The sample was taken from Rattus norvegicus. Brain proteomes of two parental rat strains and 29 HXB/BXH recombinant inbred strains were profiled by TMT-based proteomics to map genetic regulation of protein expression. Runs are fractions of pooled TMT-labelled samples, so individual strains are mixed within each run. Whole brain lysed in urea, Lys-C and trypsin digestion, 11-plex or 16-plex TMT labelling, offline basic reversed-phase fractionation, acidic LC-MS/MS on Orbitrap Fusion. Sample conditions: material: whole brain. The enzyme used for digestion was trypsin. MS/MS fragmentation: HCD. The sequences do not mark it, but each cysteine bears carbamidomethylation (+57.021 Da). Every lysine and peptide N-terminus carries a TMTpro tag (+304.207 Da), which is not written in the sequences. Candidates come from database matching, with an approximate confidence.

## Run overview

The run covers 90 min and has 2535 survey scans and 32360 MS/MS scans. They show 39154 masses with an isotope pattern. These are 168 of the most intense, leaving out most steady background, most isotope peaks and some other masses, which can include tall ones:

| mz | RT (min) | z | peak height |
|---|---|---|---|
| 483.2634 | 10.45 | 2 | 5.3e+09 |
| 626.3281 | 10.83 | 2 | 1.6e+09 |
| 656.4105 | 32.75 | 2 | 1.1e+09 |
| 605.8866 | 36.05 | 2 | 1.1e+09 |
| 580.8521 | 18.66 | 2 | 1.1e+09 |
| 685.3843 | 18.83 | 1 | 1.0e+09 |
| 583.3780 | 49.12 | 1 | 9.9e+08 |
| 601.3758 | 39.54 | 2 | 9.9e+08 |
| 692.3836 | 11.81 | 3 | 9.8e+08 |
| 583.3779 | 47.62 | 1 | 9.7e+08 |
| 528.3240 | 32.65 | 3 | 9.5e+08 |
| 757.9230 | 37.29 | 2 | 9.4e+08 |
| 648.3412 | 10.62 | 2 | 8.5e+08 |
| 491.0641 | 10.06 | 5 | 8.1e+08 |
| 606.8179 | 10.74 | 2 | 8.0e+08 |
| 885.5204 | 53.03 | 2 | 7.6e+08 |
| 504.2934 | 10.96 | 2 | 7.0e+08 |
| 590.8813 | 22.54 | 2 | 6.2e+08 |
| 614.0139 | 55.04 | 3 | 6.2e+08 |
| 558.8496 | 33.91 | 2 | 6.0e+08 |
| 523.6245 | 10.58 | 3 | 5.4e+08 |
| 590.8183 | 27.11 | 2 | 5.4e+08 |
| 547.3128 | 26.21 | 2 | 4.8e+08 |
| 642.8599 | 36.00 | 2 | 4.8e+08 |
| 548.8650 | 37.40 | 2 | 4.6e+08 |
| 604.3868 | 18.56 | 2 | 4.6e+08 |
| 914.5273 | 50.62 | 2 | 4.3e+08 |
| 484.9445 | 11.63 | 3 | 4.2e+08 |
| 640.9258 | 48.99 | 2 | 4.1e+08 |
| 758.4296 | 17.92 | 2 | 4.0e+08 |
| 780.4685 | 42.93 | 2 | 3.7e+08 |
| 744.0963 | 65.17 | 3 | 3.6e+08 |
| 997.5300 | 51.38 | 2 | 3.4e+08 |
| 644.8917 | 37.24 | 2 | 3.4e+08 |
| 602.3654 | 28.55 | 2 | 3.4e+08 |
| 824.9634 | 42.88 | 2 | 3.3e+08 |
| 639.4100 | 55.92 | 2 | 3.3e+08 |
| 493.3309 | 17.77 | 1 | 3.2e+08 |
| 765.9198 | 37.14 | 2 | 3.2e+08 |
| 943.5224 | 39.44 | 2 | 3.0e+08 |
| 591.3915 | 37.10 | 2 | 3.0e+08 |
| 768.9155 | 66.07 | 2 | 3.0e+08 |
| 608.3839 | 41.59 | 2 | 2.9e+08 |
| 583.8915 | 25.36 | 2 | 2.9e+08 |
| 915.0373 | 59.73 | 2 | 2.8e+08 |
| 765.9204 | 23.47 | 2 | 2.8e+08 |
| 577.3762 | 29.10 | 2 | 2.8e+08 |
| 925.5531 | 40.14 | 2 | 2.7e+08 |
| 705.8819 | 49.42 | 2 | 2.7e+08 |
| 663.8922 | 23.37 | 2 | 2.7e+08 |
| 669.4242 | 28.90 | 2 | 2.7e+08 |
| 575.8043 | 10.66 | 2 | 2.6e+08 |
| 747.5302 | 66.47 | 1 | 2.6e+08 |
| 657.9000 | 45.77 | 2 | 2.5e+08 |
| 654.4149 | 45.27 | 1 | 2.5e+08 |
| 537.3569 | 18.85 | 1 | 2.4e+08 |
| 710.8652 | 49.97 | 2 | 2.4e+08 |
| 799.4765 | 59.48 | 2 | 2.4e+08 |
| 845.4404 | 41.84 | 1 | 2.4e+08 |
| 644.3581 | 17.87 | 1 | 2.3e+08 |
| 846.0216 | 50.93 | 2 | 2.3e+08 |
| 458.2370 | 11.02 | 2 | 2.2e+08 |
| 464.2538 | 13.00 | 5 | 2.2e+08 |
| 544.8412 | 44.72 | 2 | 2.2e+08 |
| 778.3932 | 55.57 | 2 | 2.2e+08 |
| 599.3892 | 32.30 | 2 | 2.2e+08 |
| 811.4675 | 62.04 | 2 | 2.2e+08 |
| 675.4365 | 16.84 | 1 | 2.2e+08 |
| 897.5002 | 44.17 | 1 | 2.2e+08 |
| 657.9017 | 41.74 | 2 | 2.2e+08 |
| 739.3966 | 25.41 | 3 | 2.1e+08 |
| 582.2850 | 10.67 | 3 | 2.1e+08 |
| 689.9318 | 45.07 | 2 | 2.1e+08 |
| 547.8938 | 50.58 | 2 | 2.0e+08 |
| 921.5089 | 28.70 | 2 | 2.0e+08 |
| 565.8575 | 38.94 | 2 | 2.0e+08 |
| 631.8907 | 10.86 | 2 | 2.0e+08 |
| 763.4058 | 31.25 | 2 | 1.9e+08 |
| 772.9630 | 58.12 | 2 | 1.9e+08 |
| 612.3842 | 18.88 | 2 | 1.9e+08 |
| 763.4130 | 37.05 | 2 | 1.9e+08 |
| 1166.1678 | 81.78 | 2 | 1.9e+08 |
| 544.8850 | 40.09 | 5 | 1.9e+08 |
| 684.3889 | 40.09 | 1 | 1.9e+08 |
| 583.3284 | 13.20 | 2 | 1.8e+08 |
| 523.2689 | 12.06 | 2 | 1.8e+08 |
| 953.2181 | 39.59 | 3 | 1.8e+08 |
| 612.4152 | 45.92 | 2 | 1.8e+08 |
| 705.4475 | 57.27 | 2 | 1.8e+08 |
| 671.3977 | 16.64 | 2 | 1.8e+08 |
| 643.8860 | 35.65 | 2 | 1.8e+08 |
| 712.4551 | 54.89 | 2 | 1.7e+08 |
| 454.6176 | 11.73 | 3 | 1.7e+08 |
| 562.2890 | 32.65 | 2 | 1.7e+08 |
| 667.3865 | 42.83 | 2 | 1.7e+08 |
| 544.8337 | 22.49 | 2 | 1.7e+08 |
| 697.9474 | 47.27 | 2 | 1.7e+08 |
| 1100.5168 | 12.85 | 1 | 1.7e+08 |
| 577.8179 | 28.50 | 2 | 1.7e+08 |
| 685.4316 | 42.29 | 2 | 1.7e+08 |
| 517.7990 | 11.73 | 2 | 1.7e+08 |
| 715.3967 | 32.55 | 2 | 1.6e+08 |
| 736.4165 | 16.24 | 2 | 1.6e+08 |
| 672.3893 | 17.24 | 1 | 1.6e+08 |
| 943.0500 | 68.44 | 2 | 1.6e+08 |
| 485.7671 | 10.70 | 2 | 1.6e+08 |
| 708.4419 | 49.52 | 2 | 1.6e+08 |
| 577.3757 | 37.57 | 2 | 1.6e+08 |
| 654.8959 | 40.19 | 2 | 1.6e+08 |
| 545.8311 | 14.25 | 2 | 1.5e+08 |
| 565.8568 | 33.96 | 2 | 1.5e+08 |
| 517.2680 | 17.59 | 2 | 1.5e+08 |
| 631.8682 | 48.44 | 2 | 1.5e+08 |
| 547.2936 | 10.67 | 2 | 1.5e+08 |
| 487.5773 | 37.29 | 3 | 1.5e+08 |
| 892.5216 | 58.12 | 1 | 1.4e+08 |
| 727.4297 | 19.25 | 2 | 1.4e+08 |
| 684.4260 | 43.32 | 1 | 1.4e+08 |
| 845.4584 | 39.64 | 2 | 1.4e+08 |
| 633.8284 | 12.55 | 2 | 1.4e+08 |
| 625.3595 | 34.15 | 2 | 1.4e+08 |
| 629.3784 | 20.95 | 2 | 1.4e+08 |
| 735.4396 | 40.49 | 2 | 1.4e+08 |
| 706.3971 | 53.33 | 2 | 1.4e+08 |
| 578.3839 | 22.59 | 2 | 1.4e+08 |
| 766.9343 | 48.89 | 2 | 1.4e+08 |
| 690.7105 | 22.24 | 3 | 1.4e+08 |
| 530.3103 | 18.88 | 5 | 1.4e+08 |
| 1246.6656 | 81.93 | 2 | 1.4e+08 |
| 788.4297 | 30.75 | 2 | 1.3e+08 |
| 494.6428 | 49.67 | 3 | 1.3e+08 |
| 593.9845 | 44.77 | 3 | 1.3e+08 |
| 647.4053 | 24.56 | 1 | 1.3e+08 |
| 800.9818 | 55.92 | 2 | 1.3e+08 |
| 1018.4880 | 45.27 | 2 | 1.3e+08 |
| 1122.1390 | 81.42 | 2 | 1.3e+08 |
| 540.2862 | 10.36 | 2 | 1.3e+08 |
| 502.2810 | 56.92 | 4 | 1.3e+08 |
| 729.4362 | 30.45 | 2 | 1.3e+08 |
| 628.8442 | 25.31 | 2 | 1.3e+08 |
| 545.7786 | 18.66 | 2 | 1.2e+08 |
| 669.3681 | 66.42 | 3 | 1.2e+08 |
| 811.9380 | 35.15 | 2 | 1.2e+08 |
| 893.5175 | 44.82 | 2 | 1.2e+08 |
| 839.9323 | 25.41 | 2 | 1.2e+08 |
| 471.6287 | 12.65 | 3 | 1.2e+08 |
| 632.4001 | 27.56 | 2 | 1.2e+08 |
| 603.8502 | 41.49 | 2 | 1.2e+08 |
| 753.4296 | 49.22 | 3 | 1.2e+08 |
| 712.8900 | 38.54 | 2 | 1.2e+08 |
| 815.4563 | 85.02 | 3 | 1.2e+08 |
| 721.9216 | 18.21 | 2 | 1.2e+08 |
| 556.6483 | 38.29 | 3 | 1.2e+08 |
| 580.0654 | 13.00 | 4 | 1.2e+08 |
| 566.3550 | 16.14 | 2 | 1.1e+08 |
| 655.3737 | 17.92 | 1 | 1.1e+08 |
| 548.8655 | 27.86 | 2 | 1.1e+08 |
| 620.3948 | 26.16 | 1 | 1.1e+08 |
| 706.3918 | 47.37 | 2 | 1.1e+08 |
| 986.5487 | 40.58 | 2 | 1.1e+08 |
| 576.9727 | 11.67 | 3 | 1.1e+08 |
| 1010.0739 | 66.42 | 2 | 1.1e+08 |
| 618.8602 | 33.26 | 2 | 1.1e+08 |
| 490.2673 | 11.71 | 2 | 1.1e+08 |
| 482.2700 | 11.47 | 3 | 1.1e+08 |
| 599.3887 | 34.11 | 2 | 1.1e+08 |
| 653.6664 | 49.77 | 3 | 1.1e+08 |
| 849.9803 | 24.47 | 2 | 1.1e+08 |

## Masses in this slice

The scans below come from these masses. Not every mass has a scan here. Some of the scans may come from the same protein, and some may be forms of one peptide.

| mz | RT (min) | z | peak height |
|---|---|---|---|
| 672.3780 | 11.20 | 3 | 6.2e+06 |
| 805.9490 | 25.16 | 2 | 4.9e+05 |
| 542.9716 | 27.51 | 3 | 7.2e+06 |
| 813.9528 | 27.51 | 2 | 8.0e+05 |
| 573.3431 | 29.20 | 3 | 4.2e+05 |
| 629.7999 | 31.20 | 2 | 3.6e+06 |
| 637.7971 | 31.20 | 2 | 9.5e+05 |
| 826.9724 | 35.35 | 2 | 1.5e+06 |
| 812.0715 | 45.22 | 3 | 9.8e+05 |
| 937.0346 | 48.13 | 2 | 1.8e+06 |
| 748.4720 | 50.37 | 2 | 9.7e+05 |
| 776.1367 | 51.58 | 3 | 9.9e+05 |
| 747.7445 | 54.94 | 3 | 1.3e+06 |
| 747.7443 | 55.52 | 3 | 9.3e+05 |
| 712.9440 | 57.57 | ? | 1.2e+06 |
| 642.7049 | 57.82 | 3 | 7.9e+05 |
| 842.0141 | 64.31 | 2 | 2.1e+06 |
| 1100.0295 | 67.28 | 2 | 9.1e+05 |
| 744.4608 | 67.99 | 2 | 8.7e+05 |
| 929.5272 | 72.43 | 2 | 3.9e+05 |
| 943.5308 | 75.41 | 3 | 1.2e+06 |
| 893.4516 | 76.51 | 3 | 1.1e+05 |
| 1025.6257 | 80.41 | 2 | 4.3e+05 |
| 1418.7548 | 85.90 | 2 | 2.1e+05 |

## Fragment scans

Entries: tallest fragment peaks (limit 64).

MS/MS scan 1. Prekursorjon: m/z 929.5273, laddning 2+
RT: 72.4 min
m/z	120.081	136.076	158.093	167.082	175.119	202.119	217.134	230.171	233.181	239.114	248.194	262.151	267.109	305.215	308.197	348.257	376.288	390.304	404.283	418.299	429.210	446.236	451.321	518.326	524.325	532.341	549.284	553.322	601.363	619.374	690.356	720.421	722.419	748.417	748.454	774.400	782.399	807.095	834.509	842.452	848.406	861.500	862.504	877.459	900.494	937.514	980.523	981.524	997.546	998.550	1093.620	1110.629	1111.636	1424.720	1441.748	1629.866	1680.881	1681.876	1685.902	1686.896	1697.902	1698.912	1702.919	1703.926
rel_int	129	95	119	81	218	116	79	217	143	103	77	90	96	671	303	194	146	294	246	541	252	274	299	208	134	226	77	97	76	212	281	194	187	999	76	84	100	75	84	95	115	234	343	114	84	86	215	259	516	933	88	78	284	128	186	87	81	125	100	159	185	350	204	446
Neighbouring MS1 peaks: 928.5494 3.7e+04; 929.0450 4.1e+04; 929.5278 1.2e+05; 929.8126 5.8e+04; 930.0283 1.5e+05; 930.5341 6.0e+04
Annotation: 175.12 y1 +R, 262.15 y2 +S, 446.24 y4 +PS, 690.36 y6 +PF, 900.49 y8 +PL, 997.55 y9 +P, 1110.63 y10 +I, 418.30 b1 +I, 532.34 b2 +N, 619.37 b3 +S, 748.42 b4 +E, 861.50 b5 +I, 158.09 y1-17, 429.21 y4-17, 980.52 y9-17, 601.36 b3-18, 390.30 a1, 720.42 a4, 308.20 internal IPP, 120.08 imm(F), 305.22 whole tag, 981.52 y9-17 isotope
Peptide: INSEIPPLPFPSSR, secure

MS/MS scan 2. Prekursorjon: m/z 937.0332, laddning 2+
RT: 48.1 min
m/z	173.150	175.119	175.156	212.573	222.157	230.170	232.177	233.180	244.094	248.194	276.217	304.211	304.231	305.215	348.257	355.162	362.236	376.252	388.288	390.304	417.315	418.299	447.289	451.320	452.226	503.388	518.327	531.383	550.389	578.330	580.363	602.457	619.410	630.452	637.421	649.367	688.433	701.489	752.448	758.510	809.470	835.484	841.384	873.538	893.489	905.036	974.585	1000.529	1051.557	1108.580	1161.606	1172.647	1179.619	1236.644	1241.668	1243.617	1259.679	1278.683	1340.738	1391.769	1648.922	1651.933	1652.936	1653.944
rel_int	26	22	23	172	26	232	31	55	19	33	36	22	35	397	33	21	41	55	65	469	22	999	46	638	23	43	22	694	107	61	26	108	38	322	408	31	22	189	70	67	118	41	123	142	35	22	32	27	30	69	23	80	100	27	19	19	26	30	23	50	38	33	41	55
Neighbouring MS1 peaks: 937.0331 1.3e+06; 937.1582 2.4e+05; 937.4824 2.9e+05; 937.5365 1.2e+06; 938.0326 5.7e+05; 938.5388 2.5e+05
Annotation: 451.32 y1 +K, 550.39 y2 +V, 637.42 y3 +S, 752.45 y4 +D, 1000.53 y6 +TM[Oxidation], 1243.62 y9 +AGD, 418.30 b1 +I, 531.38 b2 +L, 630.45 b3 +V, 701.49 b4 +A, 758.51 b5 +G, 873.54 b6 +D, 974.59 b7 +T, 1236.64 b9 +M[Oxidation]D, 619.41 y3-18, 835.48 y5-64, 1051.56 y7-64, 1108.58 y8-64, 1179.62 y9-64, 1278.68 y10-64, 1391.77 y11-64, 1172.65 b9-64, 1259.68 b10-64, 390.30 a1, 503.39 a2, 602.46 a3, 905.04 precursor-64^2+, 244.09 internal AGD, 305.22 whole tag
Peptide: ILVAGDTM[Oxidation]DSVK, secure
Probable co-eluting peptide: GVGVALDDPYENYR (2+), giving 175.12 y1, 452.23 y3, 518.33 b3, 688.43 b5, 841.38 y6

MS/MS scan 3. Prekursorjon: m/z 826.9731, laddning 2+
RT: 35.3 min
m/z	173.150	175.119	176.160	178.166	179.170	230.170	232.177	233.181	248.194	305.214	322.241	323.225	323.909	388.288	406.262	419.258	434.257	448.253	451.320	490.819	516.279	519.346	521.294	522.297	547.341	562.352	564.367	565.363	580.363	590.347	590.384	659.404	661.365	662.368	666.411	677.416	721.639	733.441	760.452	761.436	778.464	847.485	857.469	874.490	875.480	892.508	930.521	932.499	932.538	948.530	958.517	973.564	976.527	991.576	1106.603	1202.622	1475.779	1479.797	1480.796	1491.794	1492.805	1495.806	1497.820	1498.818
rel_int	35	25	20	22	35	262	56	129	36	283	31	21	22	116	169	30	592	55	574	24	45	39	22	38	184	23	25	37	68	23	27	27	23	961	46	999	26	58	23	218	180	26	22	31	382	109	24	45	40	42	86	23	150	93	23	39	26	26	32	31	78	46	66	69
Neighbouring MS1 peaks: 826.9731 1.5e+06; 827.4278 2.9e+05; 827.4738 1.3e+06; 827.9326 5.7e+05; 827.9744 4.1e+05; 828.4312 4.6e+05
Annotation: 451.32 y1 +K, 580.36 y2 +E, 677.42 y3 +P, 778.46 y4 +T, 892.51 y5 +N, 991.58 y6 +V, 1106.60 y7 +D, 434.26 b1 +E, 547.34 b2 +L, 662.37 b3 +D, 761.44 b4 +V, 875.48 b5 +N, 976.53 b6 +T, 1202.62 b8 +PE, 562.35 y2-18, 659.40 y3-18, 760.45 y4-18, 874.49 y5-18, 973.56 y6-18, 857.47 b5-18, 958.52 b6-18, 406.26 a1, 519.35 a2, 733.44 a4, 847.49 a5, 948.53 a6, 305.21 whole tag
Peptide: ELDVNTPEK, secure

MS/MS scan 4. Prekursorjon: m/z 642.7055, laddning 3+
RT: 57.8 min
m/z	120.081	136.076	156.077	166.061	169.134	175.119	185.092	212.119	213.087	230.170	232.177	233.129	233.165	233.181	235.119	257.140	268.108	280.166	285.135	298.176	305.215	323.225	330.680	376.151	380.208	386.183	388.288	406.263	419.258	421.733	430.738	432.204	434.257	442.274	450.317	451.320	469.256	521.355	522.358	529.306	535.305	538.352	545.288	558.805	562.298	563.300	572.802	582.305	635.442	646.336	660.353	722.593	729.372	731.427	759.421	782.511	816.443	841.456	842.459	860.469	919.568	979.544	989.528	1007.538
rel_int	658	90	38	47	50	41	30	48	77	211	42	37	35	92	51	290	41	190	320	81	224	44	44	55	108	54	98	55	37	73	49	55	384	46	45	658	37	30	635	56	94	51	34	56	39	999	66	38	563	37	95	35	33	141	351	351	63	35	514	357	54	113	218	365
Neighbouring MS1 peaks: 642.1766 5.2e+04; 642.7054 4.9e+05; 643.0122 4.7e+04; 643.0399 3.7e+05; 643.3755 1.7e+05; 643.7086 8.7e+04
Annotation: 451.32 y1 +K, 522.36 y2 +A, 635.44 y3 +L, 782.51 y4 +F, 919.57 y5 +H, 434.26 b1 +E, 563.30 b2 +E, 660.35 b3 +P, 759.42 b4 +V, 860.47 b5 +T, 1007.54 b6 +F, 572.80 b7^2+ +H, 646.34 b8^2+ +F, 545.29 b2-18, 842.46 b5-18, 989.53 b6-18, 406.26 a1, 535.31 a2, 731.43 a4, 979.54 a6, 257.14 internal FH-28, 280.17 internal PVT-18, 285.14 internal FH, 298.18 internal PVT, 386.18 internal TFH, 432.20 internal FHF, 469.26 internal HFLA, 582.31 internal PVTFH, 729.37 internal PVTFHF, 120.08 imm(F), 305.22 whole tag
Peptide: EEPVTFHFLAK, secure

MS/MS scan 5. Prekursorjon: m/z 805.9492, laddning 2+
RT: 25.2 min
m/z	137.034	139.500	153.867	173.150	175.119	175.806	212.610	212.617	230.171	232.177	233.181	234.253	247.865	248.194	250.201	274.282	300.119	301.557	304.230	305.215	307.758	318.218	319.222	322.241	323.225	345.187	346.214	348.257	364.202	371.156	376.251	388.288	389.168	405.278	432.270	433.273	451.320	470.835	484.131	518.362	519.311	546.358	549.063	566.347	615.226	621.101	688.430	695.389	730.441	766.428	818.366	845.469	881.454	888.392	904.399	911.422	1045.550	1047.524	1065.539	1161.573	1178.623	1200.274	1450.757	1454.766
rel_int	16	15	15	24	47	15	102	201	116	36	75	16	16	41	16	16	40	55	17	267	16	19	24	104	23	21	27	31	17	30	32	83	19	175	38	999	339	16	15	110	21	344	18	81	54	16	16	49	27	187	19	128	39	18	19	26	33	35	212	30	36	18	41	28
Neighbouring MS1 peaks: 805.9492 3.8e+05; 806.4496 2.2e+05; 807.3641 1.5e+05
Annotation: 451.32 y1 +K, 566.35 y2 +D, 695.39 y3 +E, 766.43 y4 +A, 881.45 y5 +D, 1065.54 y7 +PS, 1178.62 y8 +L, 433.27 b1 +Q, 546.36 b2 +L, 730.44 b4 +PS, 845.47 b5 +D, 1045.55 b7 +AE, 1047.52 y7-18, 405.28 a1, 518.36 a2, 300.12 internal PSD, 371.16 internal PSDA, 615.23 internal PSDAED, 305.22 whole tag
Peptide: QLPSDAEDK, secure

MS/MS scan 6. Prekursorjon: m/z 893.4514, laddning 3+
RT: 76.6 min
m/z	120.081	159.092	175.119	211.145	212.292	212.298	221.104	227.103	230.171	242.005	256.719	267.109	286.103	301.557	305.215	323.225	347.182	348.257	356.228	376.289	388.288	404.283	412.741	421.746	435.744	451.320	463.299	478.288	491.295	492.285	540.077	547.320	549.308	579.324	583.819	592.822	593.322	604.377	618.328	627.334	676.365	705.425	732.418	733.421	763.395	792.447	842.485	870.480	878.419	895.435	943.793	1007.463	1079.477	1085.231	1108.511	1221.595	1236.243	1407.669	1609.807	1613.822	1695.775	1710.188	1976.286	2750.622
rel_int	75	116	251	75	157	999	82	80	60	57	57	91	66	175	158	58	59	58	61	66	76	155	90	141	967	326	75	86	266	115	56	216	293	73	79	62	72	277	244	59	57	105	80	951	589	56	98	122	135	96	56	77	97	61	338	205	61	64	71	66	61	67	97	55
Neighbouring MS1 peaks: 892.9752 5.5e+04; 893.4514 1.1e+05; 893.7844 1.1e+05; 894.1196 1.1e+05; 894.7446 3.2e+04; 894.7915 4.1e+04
Annotation: 175.12 y1 +R, 547.32 y5, 676.37 y6 +E, 763.40 y7 +S, 878.42 y8 +D, 1007.46 y9 +E, 1108.51 y10 +T, 1221.60 y11 +I, 1407.67 y12 +W, 1695.78 y15 +NSS, 491.30 b1 +W, 604.38 b2 +L, 733.42 b3 +E, 870.48 b4 +H, 435.74 b4^2+, 492.29 b5^2+ +L, 549.31 b6^2+ +N, 592.82 b7^2+ +S, 583.82 b7-18^2+, 627.33 b8-18^2+, 463.30 a1, 705.43 a3, 842.49 a4, 267.11 internal EH, 159.09 imm(W), 305.22 whole tag, 593.32 b7^2+ isotope
Peptide: WLEHLNSSWITEDSESIATR, secure

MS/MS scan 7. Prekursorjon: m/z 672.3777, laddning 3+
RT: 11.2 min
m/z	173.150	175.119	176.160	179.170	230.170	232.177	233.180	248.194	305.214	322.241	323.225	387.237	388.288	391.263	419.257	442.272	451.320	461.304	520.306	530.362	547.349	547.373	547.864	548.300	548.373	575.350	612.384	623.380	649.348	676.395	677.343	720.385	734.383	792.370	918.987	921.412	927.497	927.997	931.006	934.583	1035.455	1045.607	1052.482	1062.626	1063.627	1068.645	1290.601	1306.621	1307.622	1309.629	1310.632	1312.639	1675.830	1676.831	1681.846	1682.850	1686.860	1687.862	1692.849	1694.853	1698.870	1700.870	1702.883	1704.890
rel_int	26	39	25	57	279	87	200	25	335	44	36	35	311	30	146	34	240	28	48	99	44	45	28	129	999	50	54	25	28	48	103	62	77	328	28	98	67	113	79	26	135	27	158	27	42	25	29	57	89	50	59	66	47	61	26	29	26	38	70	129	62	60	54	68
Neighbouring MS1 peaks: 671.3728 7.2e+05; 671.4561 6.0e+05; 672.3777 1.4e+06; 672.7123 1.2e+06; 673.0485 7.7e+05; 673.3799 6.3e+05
Annotation: 451.32 y1 +K, 548.37 y2 +P, 547.86 y4^2+ +NK, 612.38 y5^2+ +E, 419.26 b1 +N, 548.30 b2 +E, 677.34 b3 +E, 792.37 b4 +D, 921.41 b5 +E, 1035.46 b6 +N, 734.38 b7^2+ +K, 530.36 y2-18, 391.26 a1, 520.31 a2, 649.35 a3, 547.35 internal NK, 676.40 internal ENK, 305.21 whole tag
Peptide: NEEDENKPK, secure

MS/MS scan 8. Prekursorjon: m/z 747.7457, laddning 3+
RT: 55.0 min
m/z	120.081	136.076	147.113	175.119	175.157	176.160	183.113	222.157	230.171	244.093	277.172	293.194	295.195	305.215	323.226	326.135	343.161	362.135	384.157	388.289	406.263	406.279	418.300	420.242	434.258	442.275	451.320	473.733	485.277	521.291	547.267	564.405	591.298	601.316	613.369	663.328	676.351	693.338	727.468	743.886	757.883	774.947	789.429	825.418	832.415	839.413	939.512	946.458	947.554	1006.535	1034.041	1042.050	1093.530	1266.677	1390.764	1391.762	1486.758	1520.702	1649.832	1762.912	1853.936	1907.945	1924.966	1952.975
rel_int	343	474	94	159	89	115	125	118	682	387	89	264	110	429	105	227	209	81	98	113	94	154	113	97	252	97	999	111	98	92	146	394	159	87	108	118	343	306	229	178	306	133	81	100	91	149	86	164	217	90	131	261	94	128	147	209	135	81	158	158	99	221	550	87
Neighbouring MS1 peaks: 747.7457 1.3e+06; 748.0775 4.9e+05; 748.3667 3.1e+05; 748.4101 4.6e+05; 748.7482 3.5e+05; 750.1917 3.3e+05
Annotation: 451.32 y1 +K, 564.41 y2 +L, 727.47 y3 +Y, 947.55 y5 +GY, 774.95 y10^2+, 434.26 b1 +E, 521.29 b2 +S, 693.34 b4 +GD, 591.30 b8^2+, 676.35 b10^2+ +IG, 757.88 b11^2+ +Y, 839.41 b12^2+ +Y, 832.42 b5-17, 946.46 b6-17, 473.73 b6-17^2+, 1093.53 b7-17, 547.27 b7-17^2+, 406.26 a1, 384.16 internal GYY, 120.08 imm(F), 136.08 imm(Y), 305.22 whole tag
Peptide: ESGDRNFAIGYYLK, secure

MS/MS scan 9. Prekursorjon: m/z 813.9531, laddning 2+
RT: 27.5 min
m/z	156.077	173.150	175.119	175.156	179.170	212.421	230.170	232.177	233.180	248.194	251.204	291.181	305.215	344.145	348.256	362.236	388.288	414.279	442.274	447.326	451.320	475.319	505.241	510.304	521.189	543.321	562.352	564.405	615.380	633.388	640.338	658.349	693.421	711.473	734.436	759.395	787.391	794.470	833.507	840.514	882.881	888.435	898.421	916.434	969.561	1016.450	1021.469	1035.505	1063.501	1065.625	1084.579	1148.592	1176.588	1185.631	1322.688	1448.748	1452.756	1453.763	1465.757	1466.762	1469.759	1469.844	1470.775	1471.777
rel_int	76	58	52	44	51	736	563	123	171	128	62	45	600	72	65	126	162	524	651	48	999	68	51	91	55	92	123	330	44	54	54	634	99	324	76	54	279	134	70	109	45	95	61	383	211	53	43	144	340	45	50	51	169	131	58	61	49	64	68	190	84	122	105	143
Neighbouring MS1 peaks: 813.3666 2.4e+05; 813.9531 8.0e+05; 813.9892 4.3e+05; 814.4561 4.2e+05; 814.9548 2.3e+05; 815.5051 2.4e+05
Annotation: 451.32 y1 +K, 564.41 y2 +L, 711.47 y3 +F, 840.51 y4 +E, 969.56 y5 +E, 1084.58 y6 +D, 1185.63 y7 +T, 442.27 b1 +H, 543.32 b2 +T, 658.35 b3 +D, 787.39 b4 +E, 916.43 b5 +E, 1063.50 b6 +F, 1176.59 b7 +L, 640.34 b3-18, 898.42 b5-18, 414.28 a1, 759.40 a4, 888.44 a5, 1035.51 a6, 1148.59 a7, 521.19 internal DEEF, 305.22 whole tag
Peptide: HTDEEFLK, secure
Probable co-eluting peptide: GLSATVTGGQK (2+), giving 475.32 b2, 562.35 b3, 633.39 b4, 693.42 y4, 734.44 b5, 794.47 y5, 833.51 b6, 1065.63 y8

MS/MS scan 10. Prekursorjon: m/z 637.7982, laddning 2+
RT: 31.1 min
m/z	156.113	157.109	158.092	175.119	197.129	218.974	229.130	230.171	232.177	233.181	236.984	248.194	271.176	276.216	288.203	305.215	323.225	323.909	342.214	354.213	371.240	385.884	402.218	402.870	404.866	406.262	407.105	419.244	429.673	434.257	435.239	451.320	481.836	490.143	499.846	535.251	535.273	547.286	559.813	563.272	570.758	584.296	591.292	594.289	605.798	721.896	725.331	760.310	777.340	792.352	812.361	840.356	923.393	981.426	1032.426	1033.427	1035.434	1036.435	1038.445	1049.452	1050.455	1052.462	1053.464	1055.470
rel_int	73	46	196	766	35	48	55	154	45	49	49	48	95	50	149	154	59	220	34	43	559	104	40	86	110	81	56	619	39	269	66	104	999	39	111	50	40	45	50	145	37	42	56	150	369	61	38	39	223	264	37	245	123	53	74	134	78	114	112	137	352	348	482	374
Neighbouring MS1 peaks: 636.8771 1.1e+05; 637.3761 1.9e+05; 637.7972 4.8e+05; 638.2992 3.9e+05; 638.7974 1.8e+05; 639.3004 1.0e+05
Annotation: 175.12 y1 +R, 288.20 y2 +L, 435.24 y3 +M[Oxidation], 434.26 b1 +E, 594.29 b2 +C, 725.33 b3 +M, 840.36 b4 +D, 157.11 y1-18, 158.09 y1-17, 271.18 y2-17, 371.24 y3-64, 777.34 y6-64, 923.39 b5-64, 406.26 a1, 812.36 a4, 605.80 precursor-64^2+, 407.11 internal CMD, 305.22 whole tag
Peptide: ECMDM[Oxidation]LR, probable; alternatively ECM[Oxidation]DMLR, outside chance
Localization is not certain.

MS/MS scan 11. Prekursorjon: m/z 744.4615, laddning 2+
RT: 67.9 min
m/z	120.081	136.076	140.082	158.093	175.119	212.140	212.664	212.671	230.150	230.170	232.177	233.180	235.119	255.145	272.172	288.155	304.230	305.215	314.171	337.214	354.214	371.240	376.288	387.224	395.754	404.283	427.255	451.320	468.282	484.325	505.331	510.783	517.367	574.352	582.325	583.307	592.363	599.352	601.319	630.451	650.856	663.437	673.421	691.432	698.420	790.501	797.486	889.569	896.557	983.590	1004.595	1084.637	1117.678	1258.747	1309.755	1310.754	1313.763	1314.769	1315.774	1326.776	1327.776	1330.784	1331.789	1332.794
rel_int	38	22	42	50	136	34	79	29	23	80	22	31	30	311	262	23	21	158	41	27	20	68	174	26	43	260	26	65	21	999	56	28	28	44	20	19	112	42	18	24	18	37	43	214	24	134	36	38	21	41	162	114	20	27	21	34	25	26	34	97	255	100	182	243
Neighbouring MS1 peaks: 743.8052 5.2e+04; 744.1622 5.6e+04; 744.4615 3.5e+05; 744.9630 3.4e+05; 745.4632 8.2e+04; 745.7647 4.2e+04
Annotation: 175.12 y1 +R, 272.17 y2 +P, 371.24 y3 +V, 484.33 y4 +I, 599.35 y5 +D, 698.42 y6 +V, 797.49 y7 +V, 896.56 y8 +V, 983.59 y9 +S, 1084.64 y10 +T, 404.28 b1 +V, 505.33 b2 +T, 592.36 b3 +S, 691.43 b4 +V, 790.50 b5 +V, 889.57 b6 +V, 1004.60 b7 +D, 1117.68 b8 +I, 158.09 y1-17, 255.15 y2-17, 354.21 y3-17, 582.33 y5-17, 574.35 b3-18, 673.42 b4-18, 376.29 a1, 663.44 a4, 288.16 internal TSV, 314.17 internal VVD, 387.22 internal TSVV, 427.26 internal VVDI, 305.22 whole tag
Peptide: VTSVVVDIVPR, secure

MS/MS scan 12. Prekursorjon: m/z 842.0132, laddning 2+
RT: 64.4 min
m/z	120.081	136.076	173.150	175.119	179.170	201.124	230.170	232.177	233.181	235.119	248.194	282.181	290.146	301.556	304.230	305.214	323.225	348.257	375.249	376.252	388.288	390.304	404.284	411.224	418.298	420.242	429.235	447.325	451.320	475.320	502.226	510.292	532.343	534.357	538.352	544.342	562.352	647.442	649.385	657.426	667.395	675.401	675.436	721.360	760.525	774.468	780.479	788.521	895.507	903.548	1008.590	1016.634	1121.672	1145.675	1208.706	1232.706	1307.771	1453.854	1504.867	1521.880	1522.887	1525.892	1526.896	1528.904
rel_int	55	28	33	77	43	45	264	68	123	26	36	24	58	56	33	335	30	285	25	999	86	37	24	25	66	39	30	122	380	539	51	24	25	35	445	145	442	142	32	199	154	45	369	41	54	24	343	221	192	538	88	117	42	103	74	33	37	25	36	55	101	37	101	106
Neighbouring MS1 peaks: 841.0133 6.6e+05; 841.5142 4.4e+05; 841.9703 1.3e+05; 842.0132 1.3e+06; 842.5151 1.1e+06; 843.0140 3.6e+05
Annotation: 451.32 y1 +K, 538.35 y2 +S, 667.40 y3 +E, 780.48 y4 +L, 895.51 y5 +D, 1008.59 y6 +I, 1121.67 y7 +L, 1208.71 y8 +S, 1307.77 y9 +V, 376.25 b1 +A, 475.32 b2 +V, 562.35 b3 +S, 675.44 b4 +L, 788.52 b5 +I, 903.55 b6 +D, 1016.63 b7 +L, 1145.68 b8 +E, 1232.71 b9 +S, 649.39 y3-18, 544.34 b3-18, 657.43 b4-18, 348.26 a1, 447.33 a2, 534.36 a3, 647.44 a4, 760.53 a5, 201.12 internal SL, 429.24 internal SLID, 305.21 whole tag
Peptide: AVSLIDLESK, secure

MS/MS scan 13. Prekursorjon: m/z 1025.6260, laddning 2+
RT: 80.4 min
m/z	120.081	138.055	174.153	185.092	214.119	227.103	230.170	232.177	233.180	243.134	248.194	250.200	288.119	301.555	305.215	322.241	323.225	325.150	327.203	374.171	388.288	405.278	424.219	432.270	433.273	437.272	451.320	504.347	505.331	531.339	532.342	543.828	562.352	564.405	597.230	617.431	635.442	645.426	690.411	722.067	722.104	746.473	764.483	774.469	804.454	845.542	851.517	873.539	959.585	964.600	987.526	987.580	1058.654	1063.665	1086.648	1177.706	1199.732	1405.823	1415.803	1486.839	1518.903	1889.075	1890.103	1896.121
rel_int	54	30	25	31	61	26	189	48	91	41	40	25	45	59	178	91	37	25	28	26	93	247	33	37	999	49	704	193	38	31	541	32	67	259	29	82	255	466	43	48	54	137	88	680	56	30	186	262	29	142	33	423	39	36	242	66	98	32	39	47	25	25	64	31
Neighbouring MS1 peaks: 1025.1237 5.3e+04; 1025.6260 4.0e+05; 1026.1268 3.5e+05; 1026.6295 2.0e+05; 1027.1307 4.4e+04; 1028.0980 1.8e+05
Annotation: 451.32 y1 +K, 564.41 y2 +L, 635.44 y3 +A, 764.48 y4 +E, 851.52 y5 +S, 964.60 y6 +L, 1063.67 y7 +V, 1177.71 y8 +N, 1405.82 y10 +EV, 1518.90 y11 +L, 433.27 b1 +Q, 532.34 b2 +V, 645.43 b3 +L, 774.47 b4 +E, 873.54 b5 +V, 987.58 b6 +N, 1086.65 b7 +V, 1199.73 b8 +L, 1415.80 b10 +SE, 1486.84 b11 +A, 746.47 y4-18, 405.28 a1, 504.35 a2, 617.43 a3, 845.54 a5, 959.59 a6, 1058.65 a7, 214.12 internal VN, 243.13 internal LE, 288.12 internal SEA, 327.20 internal NVL, 305.22 whole tag
Peptide: QVLEVNVLSEALK, secure

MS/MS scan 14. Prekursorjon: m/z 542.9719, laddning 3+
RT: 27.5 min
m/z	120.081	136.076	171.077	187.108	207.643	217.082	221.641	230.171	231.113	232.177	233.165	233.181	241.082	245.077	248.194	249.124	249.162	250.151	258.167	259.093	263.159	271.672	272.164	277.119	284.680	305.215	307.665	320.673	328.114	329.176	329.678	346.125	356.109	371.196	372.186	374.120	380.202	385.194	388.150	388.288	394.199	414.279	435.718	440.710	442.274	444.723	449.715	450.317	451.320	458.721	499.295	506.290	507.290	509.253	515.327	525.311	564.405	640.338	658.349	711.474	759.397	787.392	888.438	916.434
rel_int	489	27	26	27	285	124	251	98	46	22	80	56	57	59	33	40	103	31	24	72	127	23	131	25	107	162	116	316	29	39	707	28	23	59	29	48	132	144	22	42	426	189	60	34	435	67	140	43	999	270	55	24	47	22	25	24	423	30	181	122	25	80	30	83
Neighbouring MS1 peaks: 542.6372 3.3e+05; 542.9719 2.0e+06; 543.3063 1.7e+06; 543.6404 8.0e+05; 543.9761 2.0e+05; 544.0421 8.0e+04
Same neutral mass as scan 9, in a different charge state and at about the same time. Shared peaks include that scan's b1, b3, b4, b5, y1, y2 and y3.
Annotation: 451.32 y1 +K, 564.41 y2 +L, 711.47 y3 +F, 442.27 b1 +H, 221.64 b1^2+, 272.16 b2^2+ +T, 658.35 b3 +D, 329.68 b3^2+, 787.39 b4 +E, 394.20 b4^2+, 916.43 b5 +E, 458.72 b5^2+, 525.31 b2-18, 263.16 b2-18^2+, 640.34 b3-18, 320.67 b3-18^2+, 385.19 b4-18^2+, 449.72 b5-18^2+, 414.28 a1, 515.33 a2, 759.40 a4, 888.44 a5, 217.08 internal TD, 241.08 internal EE-18, 245.08 internal DE, 249.12 internal EF-28, 259.09 internal EE, 277.12 internal EF, 328.11 internal TDE-18, 346.13 internal TDE, 356.11 internal DEE-18, 374.12 internal DEE, 120.08 imm(F), 305.22 whole tag
Peptide: HTDEEFLK, secure

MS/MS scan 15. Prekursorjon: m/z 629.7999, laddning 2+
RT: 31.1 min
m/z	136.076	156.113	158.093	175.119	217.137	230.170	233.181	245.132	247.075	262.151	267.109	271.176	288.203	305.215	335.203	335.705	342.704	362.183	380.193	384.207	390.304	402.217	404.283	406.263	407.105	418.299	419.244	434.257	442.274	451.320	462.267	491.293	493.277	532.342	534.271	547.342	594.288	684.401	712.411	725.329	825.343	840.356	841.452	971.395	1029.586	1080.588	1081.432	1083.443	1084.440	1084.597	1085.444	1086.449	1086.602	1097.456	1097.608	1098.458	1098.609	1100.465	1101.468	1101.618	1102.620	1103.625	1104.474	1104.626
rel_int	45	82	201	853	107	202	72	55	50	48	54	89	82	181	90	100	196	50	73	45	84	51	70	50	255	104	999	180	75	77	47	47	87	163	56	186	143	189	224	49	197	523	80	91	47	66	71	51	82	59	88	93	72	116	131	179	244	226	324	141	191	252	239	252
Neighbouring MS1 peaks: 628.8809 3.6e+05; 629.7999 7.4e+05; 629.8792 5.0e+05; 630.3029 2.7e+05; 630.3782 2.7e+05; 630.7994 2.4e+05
Relative to scan 10, this peptide measures about 16.00 Da lighter. Shared peaks include that scan's b1, b2, b3, b4, y1 and y2. Shifted by that mass: scan 10's y3 to 419.24.
Annotation: 175.12 y1 +R, 288.20 y2 +L, 419.24 y3 +M, 534.27 y4 +D, 825.34 y6 +CM, 434.26 b1 +E, 594.29 b2 +C, 725.33 b3 +M, 840.36 b4 +D, 971.40 b5 +M, 158.09 y1-17, 271.18 y2-17, 402.22 y3-17, 406.26 a1, 407.11 internal CMD, 305.22 whole tag
Peptide: ECMDMLR, secure

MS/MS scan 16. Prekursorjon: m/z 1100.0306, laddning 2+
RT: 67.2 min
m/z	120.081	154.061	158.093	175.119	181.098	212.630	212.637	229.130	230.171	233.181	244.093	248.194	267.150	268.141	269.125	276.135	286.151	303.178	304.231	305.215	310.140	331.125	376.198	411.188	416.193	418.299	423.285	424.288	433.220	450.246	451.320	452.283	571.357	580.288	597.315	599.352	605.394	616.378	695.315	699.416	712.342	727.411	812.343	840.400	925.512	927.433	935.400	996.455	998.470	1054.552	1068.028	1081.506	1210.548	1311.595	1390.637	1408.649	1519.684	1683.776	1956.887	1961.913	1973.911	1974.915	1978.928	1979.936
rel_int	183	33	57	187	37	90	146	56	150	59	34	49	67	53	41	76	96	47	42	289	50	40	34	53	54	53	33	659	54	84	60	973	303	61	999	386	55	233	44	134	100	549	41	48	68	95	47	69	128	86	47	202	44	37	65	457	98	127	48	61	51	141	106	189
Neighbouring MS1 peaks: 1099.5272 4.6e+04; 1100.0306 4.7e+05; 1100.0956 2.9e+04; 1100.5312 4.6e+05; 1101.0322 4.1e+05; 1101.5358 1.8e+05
Annotation: 175.12 y1 +R, 303.18 y2 +Q, 450.25 y3 +F, 597.32 y4 +F, 712.34 y5 +D, 840.40 y6 +Q, 927.43 y7 +S, 998.47 y8 +A, 452.28 b1 +F, 599.35 b2 +F, 727.41 b3 +Q, 925.51 b5 +PT, 1054.55 b6 +E, 158.09 y1-17, 286.15 y2-17, 433.22 y3-17, 580.29 y4-17, 695.32 y5-17, 1081.51 y9-64, 1210.55 y10-64, 1311.60 y11-64, 1408.65 y12-64, 1683.78 y14-64, 424.29 a1, 571.36 a2, 699.42 a3, 1068.03 precursor-64^2+, 244.09 internal QD, 276.14 internal FQ, 331.13 internal SQD, 120.08 imm(F), 305.22 whole tag
Peptide: FFQPTEM[Oxidation]ASQDFFQR, secure

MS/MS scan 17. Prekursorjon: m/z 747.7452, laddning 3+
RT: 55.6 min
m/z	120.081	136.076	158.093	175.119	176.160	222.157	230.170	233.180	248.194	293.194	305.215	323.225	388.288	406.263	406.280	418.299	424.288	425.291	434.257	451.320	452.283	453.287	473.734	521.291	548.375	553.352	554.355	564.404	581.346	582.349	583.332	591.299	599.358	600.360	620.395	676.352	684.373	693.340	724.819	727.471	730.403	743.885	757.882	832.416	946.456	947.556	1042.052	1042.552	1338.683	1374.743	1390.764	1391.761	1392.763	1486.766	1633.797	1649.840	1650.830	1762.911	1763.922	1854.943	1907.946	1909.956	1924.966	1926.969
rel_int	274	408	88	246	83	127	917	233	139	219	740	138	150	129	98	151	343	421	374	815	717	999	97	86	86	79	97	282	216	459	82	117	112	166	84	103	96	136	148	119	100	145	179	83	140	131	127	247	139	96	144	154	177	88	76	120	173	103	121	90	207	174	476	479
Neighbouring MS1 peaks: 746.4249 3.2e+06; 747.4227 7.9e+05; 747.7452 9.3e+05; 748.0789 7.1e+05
The same precursor as scan 8. Recurring here: scan 8's b4, b8^2+, b10^2+, b11^2+, y1, y2, y3 and y5.
Annotation: 451.32 y1 +K, 564.40 y2 +L, 727.47 y3 +Y, 947.56 y5 +GY, 434.26 b1 +E, 521.29 b2 +S, 693.34 b4 +GD, 591.30 b8^2+, 676.35 b10^2+ +IG, 757.88 b11^2+ +Y, 832.42 b5-17, 946.46 b6-17, 473.73 b6-17^2+, 406.26 a1, 120.08 imm(F), 136.08 imm(Y), 305.22 whole tag
Peptide: ESGDRNFAIGYYLK, secure

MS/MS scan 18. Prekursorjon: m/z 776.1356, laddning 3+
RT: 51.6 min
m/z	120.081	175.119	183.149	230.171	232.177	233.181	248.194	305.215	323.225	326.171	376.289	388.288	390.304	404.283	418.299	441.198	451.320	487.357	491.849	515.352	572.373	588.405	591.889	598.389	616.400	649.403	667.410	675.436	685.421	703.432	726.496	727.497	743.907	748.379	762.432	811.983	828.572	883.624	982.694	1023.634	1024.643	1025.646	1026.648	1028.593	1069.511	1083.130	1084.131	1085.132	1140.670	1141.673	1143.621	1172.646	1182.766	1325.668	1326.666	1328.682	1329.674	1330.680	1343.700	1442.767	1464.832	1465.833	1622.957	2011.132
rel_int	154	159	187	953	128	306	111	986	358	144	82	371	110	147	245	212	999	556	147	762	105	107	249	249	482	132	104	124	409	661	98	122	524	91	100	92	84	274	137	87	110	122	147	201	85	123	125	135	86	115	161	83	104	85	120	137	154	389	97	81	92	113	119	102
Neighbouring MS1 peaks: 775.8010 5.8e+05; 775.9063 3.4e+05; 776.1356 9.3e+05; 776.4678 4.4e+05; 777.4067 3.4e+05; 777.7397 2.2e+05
Annotation: 451.32 y1 +K, 883.62 y2 +K, 982.69 y3 +V, 491.85 y3^2+, 1182.77 y5 +AE, 591.89 y5^2+, 649.40 y6^2+ +D, 1622.96 y9 +PLD, 811.98 y9^2+, 515.35 b2 +PL, 616.40 b3 +T, 703.43 b4 +S, 1028.59 b7 +PLD, 1143.62 b8 +D, 1343.70 b10 +AE, 1442.77 b11 +V, 598.39 b3-18, 685.42 b4-18, 487.36 a2, 588.41 a3, 675.44 a4, 326.17 internal PLD, 441.20 internal PLDD, 305.22 whole tag
Peptide: PLTSPLDDAEVKK as its M+1 isotope, probable; alternatively LPTGDLQDEGKLK, outside chance
The evidence is split between these peptides.

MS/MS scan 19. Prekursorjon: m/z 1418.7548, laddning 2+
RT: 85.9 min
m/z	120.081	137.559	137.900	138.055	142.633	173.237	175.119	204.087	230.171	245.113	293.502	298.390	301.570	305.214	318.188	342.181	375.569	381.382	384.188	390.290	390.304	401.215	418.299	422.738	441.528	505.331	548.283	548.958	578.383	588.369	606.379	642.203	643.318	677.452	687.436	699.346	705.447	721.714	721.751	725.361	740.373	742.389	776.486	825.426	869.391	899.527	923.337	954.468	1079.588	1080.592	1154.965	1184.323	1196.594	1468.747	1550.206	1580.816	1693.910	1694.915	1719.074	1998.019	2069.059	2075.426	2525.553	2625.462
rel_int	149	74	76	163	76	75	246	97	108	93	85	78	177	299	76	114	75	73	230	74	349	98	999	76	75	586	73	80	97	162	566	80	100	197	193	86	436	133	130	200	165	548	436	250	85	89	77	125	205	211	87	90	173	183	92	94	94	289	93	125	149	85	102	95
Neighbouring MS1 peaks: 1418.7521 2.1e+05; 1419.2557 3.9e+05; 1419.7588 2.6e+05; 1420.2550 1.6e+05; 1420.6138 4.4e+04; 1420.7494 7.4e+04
Annotation: 175.12 y1 +R, 401.22 y3 +PE, 548.28 y4 +F, 742.39 y6 +PP, 418.30 b1 +L, 505.33 b2 +S, 606.38 b3 +T, 705.45 b4 +V, 776.49 b5 +A, 1079.59 b8 +STD, 384.19 y3-17, 725.36 y6-17, 825.43 y7-64, 954.47 y8-64, 1196.59 y10-64, 1693.91 y15-64, 588.37 b3-18, 687.44 b4-18, 390.30 a1, 578.38 a3, 677.45 a4, 342.18 internal PPF, 120.08 imm(F), 305.21 whole tag, 1080.59 b8 isotope
Peptide: LSTVASTDILATVLEEM[Oxidation]PPFPER, probable

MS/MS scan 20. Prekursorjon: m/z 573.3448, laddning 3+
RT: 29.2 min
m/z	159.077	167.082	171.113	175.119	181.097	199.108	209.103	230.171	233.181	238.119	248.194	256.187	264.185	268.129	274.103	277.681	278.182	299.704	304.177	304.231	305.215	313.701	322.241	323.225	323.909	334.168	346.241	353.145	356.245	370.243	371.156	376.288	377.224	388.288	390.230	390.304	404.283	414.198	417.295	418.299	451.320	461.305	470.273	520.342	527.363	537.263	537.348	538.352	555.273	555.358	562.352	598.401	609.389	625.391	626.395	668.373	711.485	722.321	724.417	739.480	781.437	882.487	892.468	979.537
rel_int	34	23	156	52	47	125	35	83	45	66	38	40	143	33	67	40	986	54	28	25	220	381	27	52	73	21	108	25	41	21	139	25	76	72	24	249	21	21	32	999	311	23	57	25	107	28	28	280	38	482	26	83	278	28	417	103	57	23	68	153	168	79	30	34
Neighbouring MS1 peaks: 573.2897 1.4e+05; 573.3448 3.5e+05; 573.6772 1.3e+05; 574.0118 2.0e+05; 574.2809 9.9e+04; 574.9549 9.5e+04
Annotation: 451.32 y1 +K, 538.35 y2 +S, 609.39 y3 +A, 724.42 y4 +D, 781.44 y5 +G, 882.49 y6 +T, 979.54 y7 +P, 418.30 b1 +I, 555.36 b2 +H, 278.18 b2^2+, 626.40 b3 +A, 313.70 b3^2+, 739.48 b4 +L, 370.24 b4^2+, 520.34 y2-18, 537.35 b2-18, 390.30 a1, 527.36 a2, 598.40 a3, 711.49 a4, 159.08 internal TG, 171.11 internal PT-28, 181.10 internal PT-18, 199.11 internal PT, 209.10 internal HA, 274.10 internal TGD, 371.16 internal PTGD, 305.22 whole tag
Peptide: IHALPTGDASK, probable

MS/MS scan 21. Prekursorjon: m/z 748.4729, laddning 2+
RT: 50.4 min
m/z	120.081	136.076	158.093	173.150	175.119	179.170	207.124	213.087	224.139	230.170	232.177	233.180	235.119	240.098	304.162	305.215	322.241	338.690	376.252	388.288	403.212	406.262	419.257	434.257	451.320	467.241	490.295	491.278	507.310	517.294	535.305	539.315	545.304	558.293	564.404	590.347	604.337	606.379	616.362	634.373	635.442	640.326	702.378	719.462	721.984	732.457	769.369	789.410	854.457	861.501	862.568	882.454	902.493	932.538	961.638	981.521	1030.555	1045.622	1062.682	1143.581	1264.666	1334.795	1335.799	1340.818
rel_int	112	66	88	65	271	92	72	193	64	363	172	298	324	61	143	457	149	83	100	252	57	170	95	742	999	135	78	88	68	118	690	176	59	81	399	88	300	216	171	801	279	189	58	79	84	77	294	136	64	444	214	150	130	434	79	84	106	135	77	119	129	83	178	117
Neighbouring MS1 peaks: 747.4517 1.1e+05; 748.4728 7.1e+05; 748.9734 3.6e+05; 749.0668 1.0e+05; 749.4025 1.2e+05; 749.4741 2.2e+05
Annotation: 451.32 y1 +K, 564.40 y2 +L, 635.44 y3 +A, 862.57 y5 +IN, 961.64 y6 +V, 1062.68 y7 +T, 434.26 b1 +E, 535.31 b2 +T, 634.37 b3 +V, 861.50 b5 +IN, 932.54 b6 +A, 1045.62 b7 +L, 732.46 y4-17, 517.29 b2-18, 616.36 b3-18, 406.26 a1, 507.31 a2, 606.38 a3, 305.22 whole tag
Peptide: ETVINALK, probable; alternatively ETVLNALK, outside chance
These differ only by I and L, which have the same mass.

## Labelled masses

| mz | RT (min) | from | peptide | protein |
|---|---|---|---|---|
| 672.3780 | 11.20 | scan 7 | NEEDENKPK | SBF1/SBF2 domain-containing protein (A6IZL7) |
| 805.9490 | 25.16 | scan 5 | QLPSDAEDK | Lonrf2 |
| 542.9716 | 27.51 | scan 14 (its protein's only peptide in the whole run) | HTDEEFLK | Ilkap (rests on one peptide) |
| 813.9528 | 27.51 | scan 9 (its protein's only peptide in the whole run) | HTDEEFLK | Ilkap (rests on one peptide) |
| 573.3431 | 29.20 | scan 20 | IHALPTGDASK | Flnc |
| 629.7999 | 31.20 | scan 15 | ECMDMLR | Gls |
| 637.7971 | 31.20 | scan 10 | ECMDM[Oxidation]LR (site uncertain) | Gls |
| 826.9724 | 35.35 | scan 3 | ELDVNTPEK | Lonrf2 |
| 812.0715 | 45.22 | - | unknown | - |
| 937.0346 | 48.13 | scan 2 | ILVAGDTM[Oxidation]DSVK | Ap2a2 |
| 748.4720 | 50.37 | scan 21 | ETVINALK | Ap2a2 (or a close relative) |
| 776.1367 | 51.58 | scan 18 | PLTSPLDDAEVKK as its M+1 isotope | - |
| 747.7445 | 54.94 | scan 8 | ESGDRNFAIGYYLK | Gls |
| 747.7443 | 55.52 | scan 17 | ESGDRNFAIGYYLK | Gls |
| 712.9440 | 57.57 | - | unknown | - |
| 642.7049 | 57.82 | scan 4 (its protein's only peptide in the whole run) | EEPVTFHFLAK | Nf2 (rests on one peptide) |
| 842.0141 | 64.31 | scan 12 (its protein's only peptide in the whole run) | AVSLIDLESK | Eps8 (rests on one peptide) |
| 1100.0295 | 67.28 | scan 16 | FFQPTEM[Oxidation]ASQDFFQR | Ap2a2 |
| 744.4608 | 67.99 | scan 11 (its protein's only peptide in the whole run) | VTSVVVDIVPR | Apeh (rests on one peptide) |
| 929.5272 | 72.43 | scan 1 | INSEIPPLPFPSSR | Herc1 |
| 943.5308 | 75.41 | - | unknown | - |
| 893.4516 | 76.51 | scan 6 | WLEHLNSSWITEDSESIATR | Herc1 |
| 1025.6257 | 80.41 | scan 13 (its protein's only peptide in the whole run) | QVLEVNVLSEALK | C2cd2 (rests on one peptide) |
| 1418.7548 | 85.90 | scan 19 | LSTVASTDILATVLEEM[Oxidation]PPFPER | Ap2a2 |

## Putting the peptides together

- Scans 1 and 6: 2 peptides of HECT and RLD domain containing E3 ubiquitin protein ligase family member 1 (Herc1, A0A0G2JTT6). These scans cover residues 12-31 and 772-785 of its 4869 residues.
- Scans 2, 16, 19 and 21: 4 peptides of AP-2 complex subunit alpha-2 (Ap2a2, P18484). These scans cover residues 154-165, 370-377, 585-607 and 825-839 of its 938 residues. 1 of the peptides could also come from a close relative.
- Scans 3 and 5: 2 peptides of LON peptidase N-terminal domain and ring finger 2 (Lonrf2, D3ZX48). These scans cover residues 399-416 of its 753 residues.
- Scans 8, 10, 15 and 17: 2 peptides of Glutaminase kidney isoform, mitochondrial (Gls, P13264). These scans cover residues 182-188 and 388-401 of its 674 residues.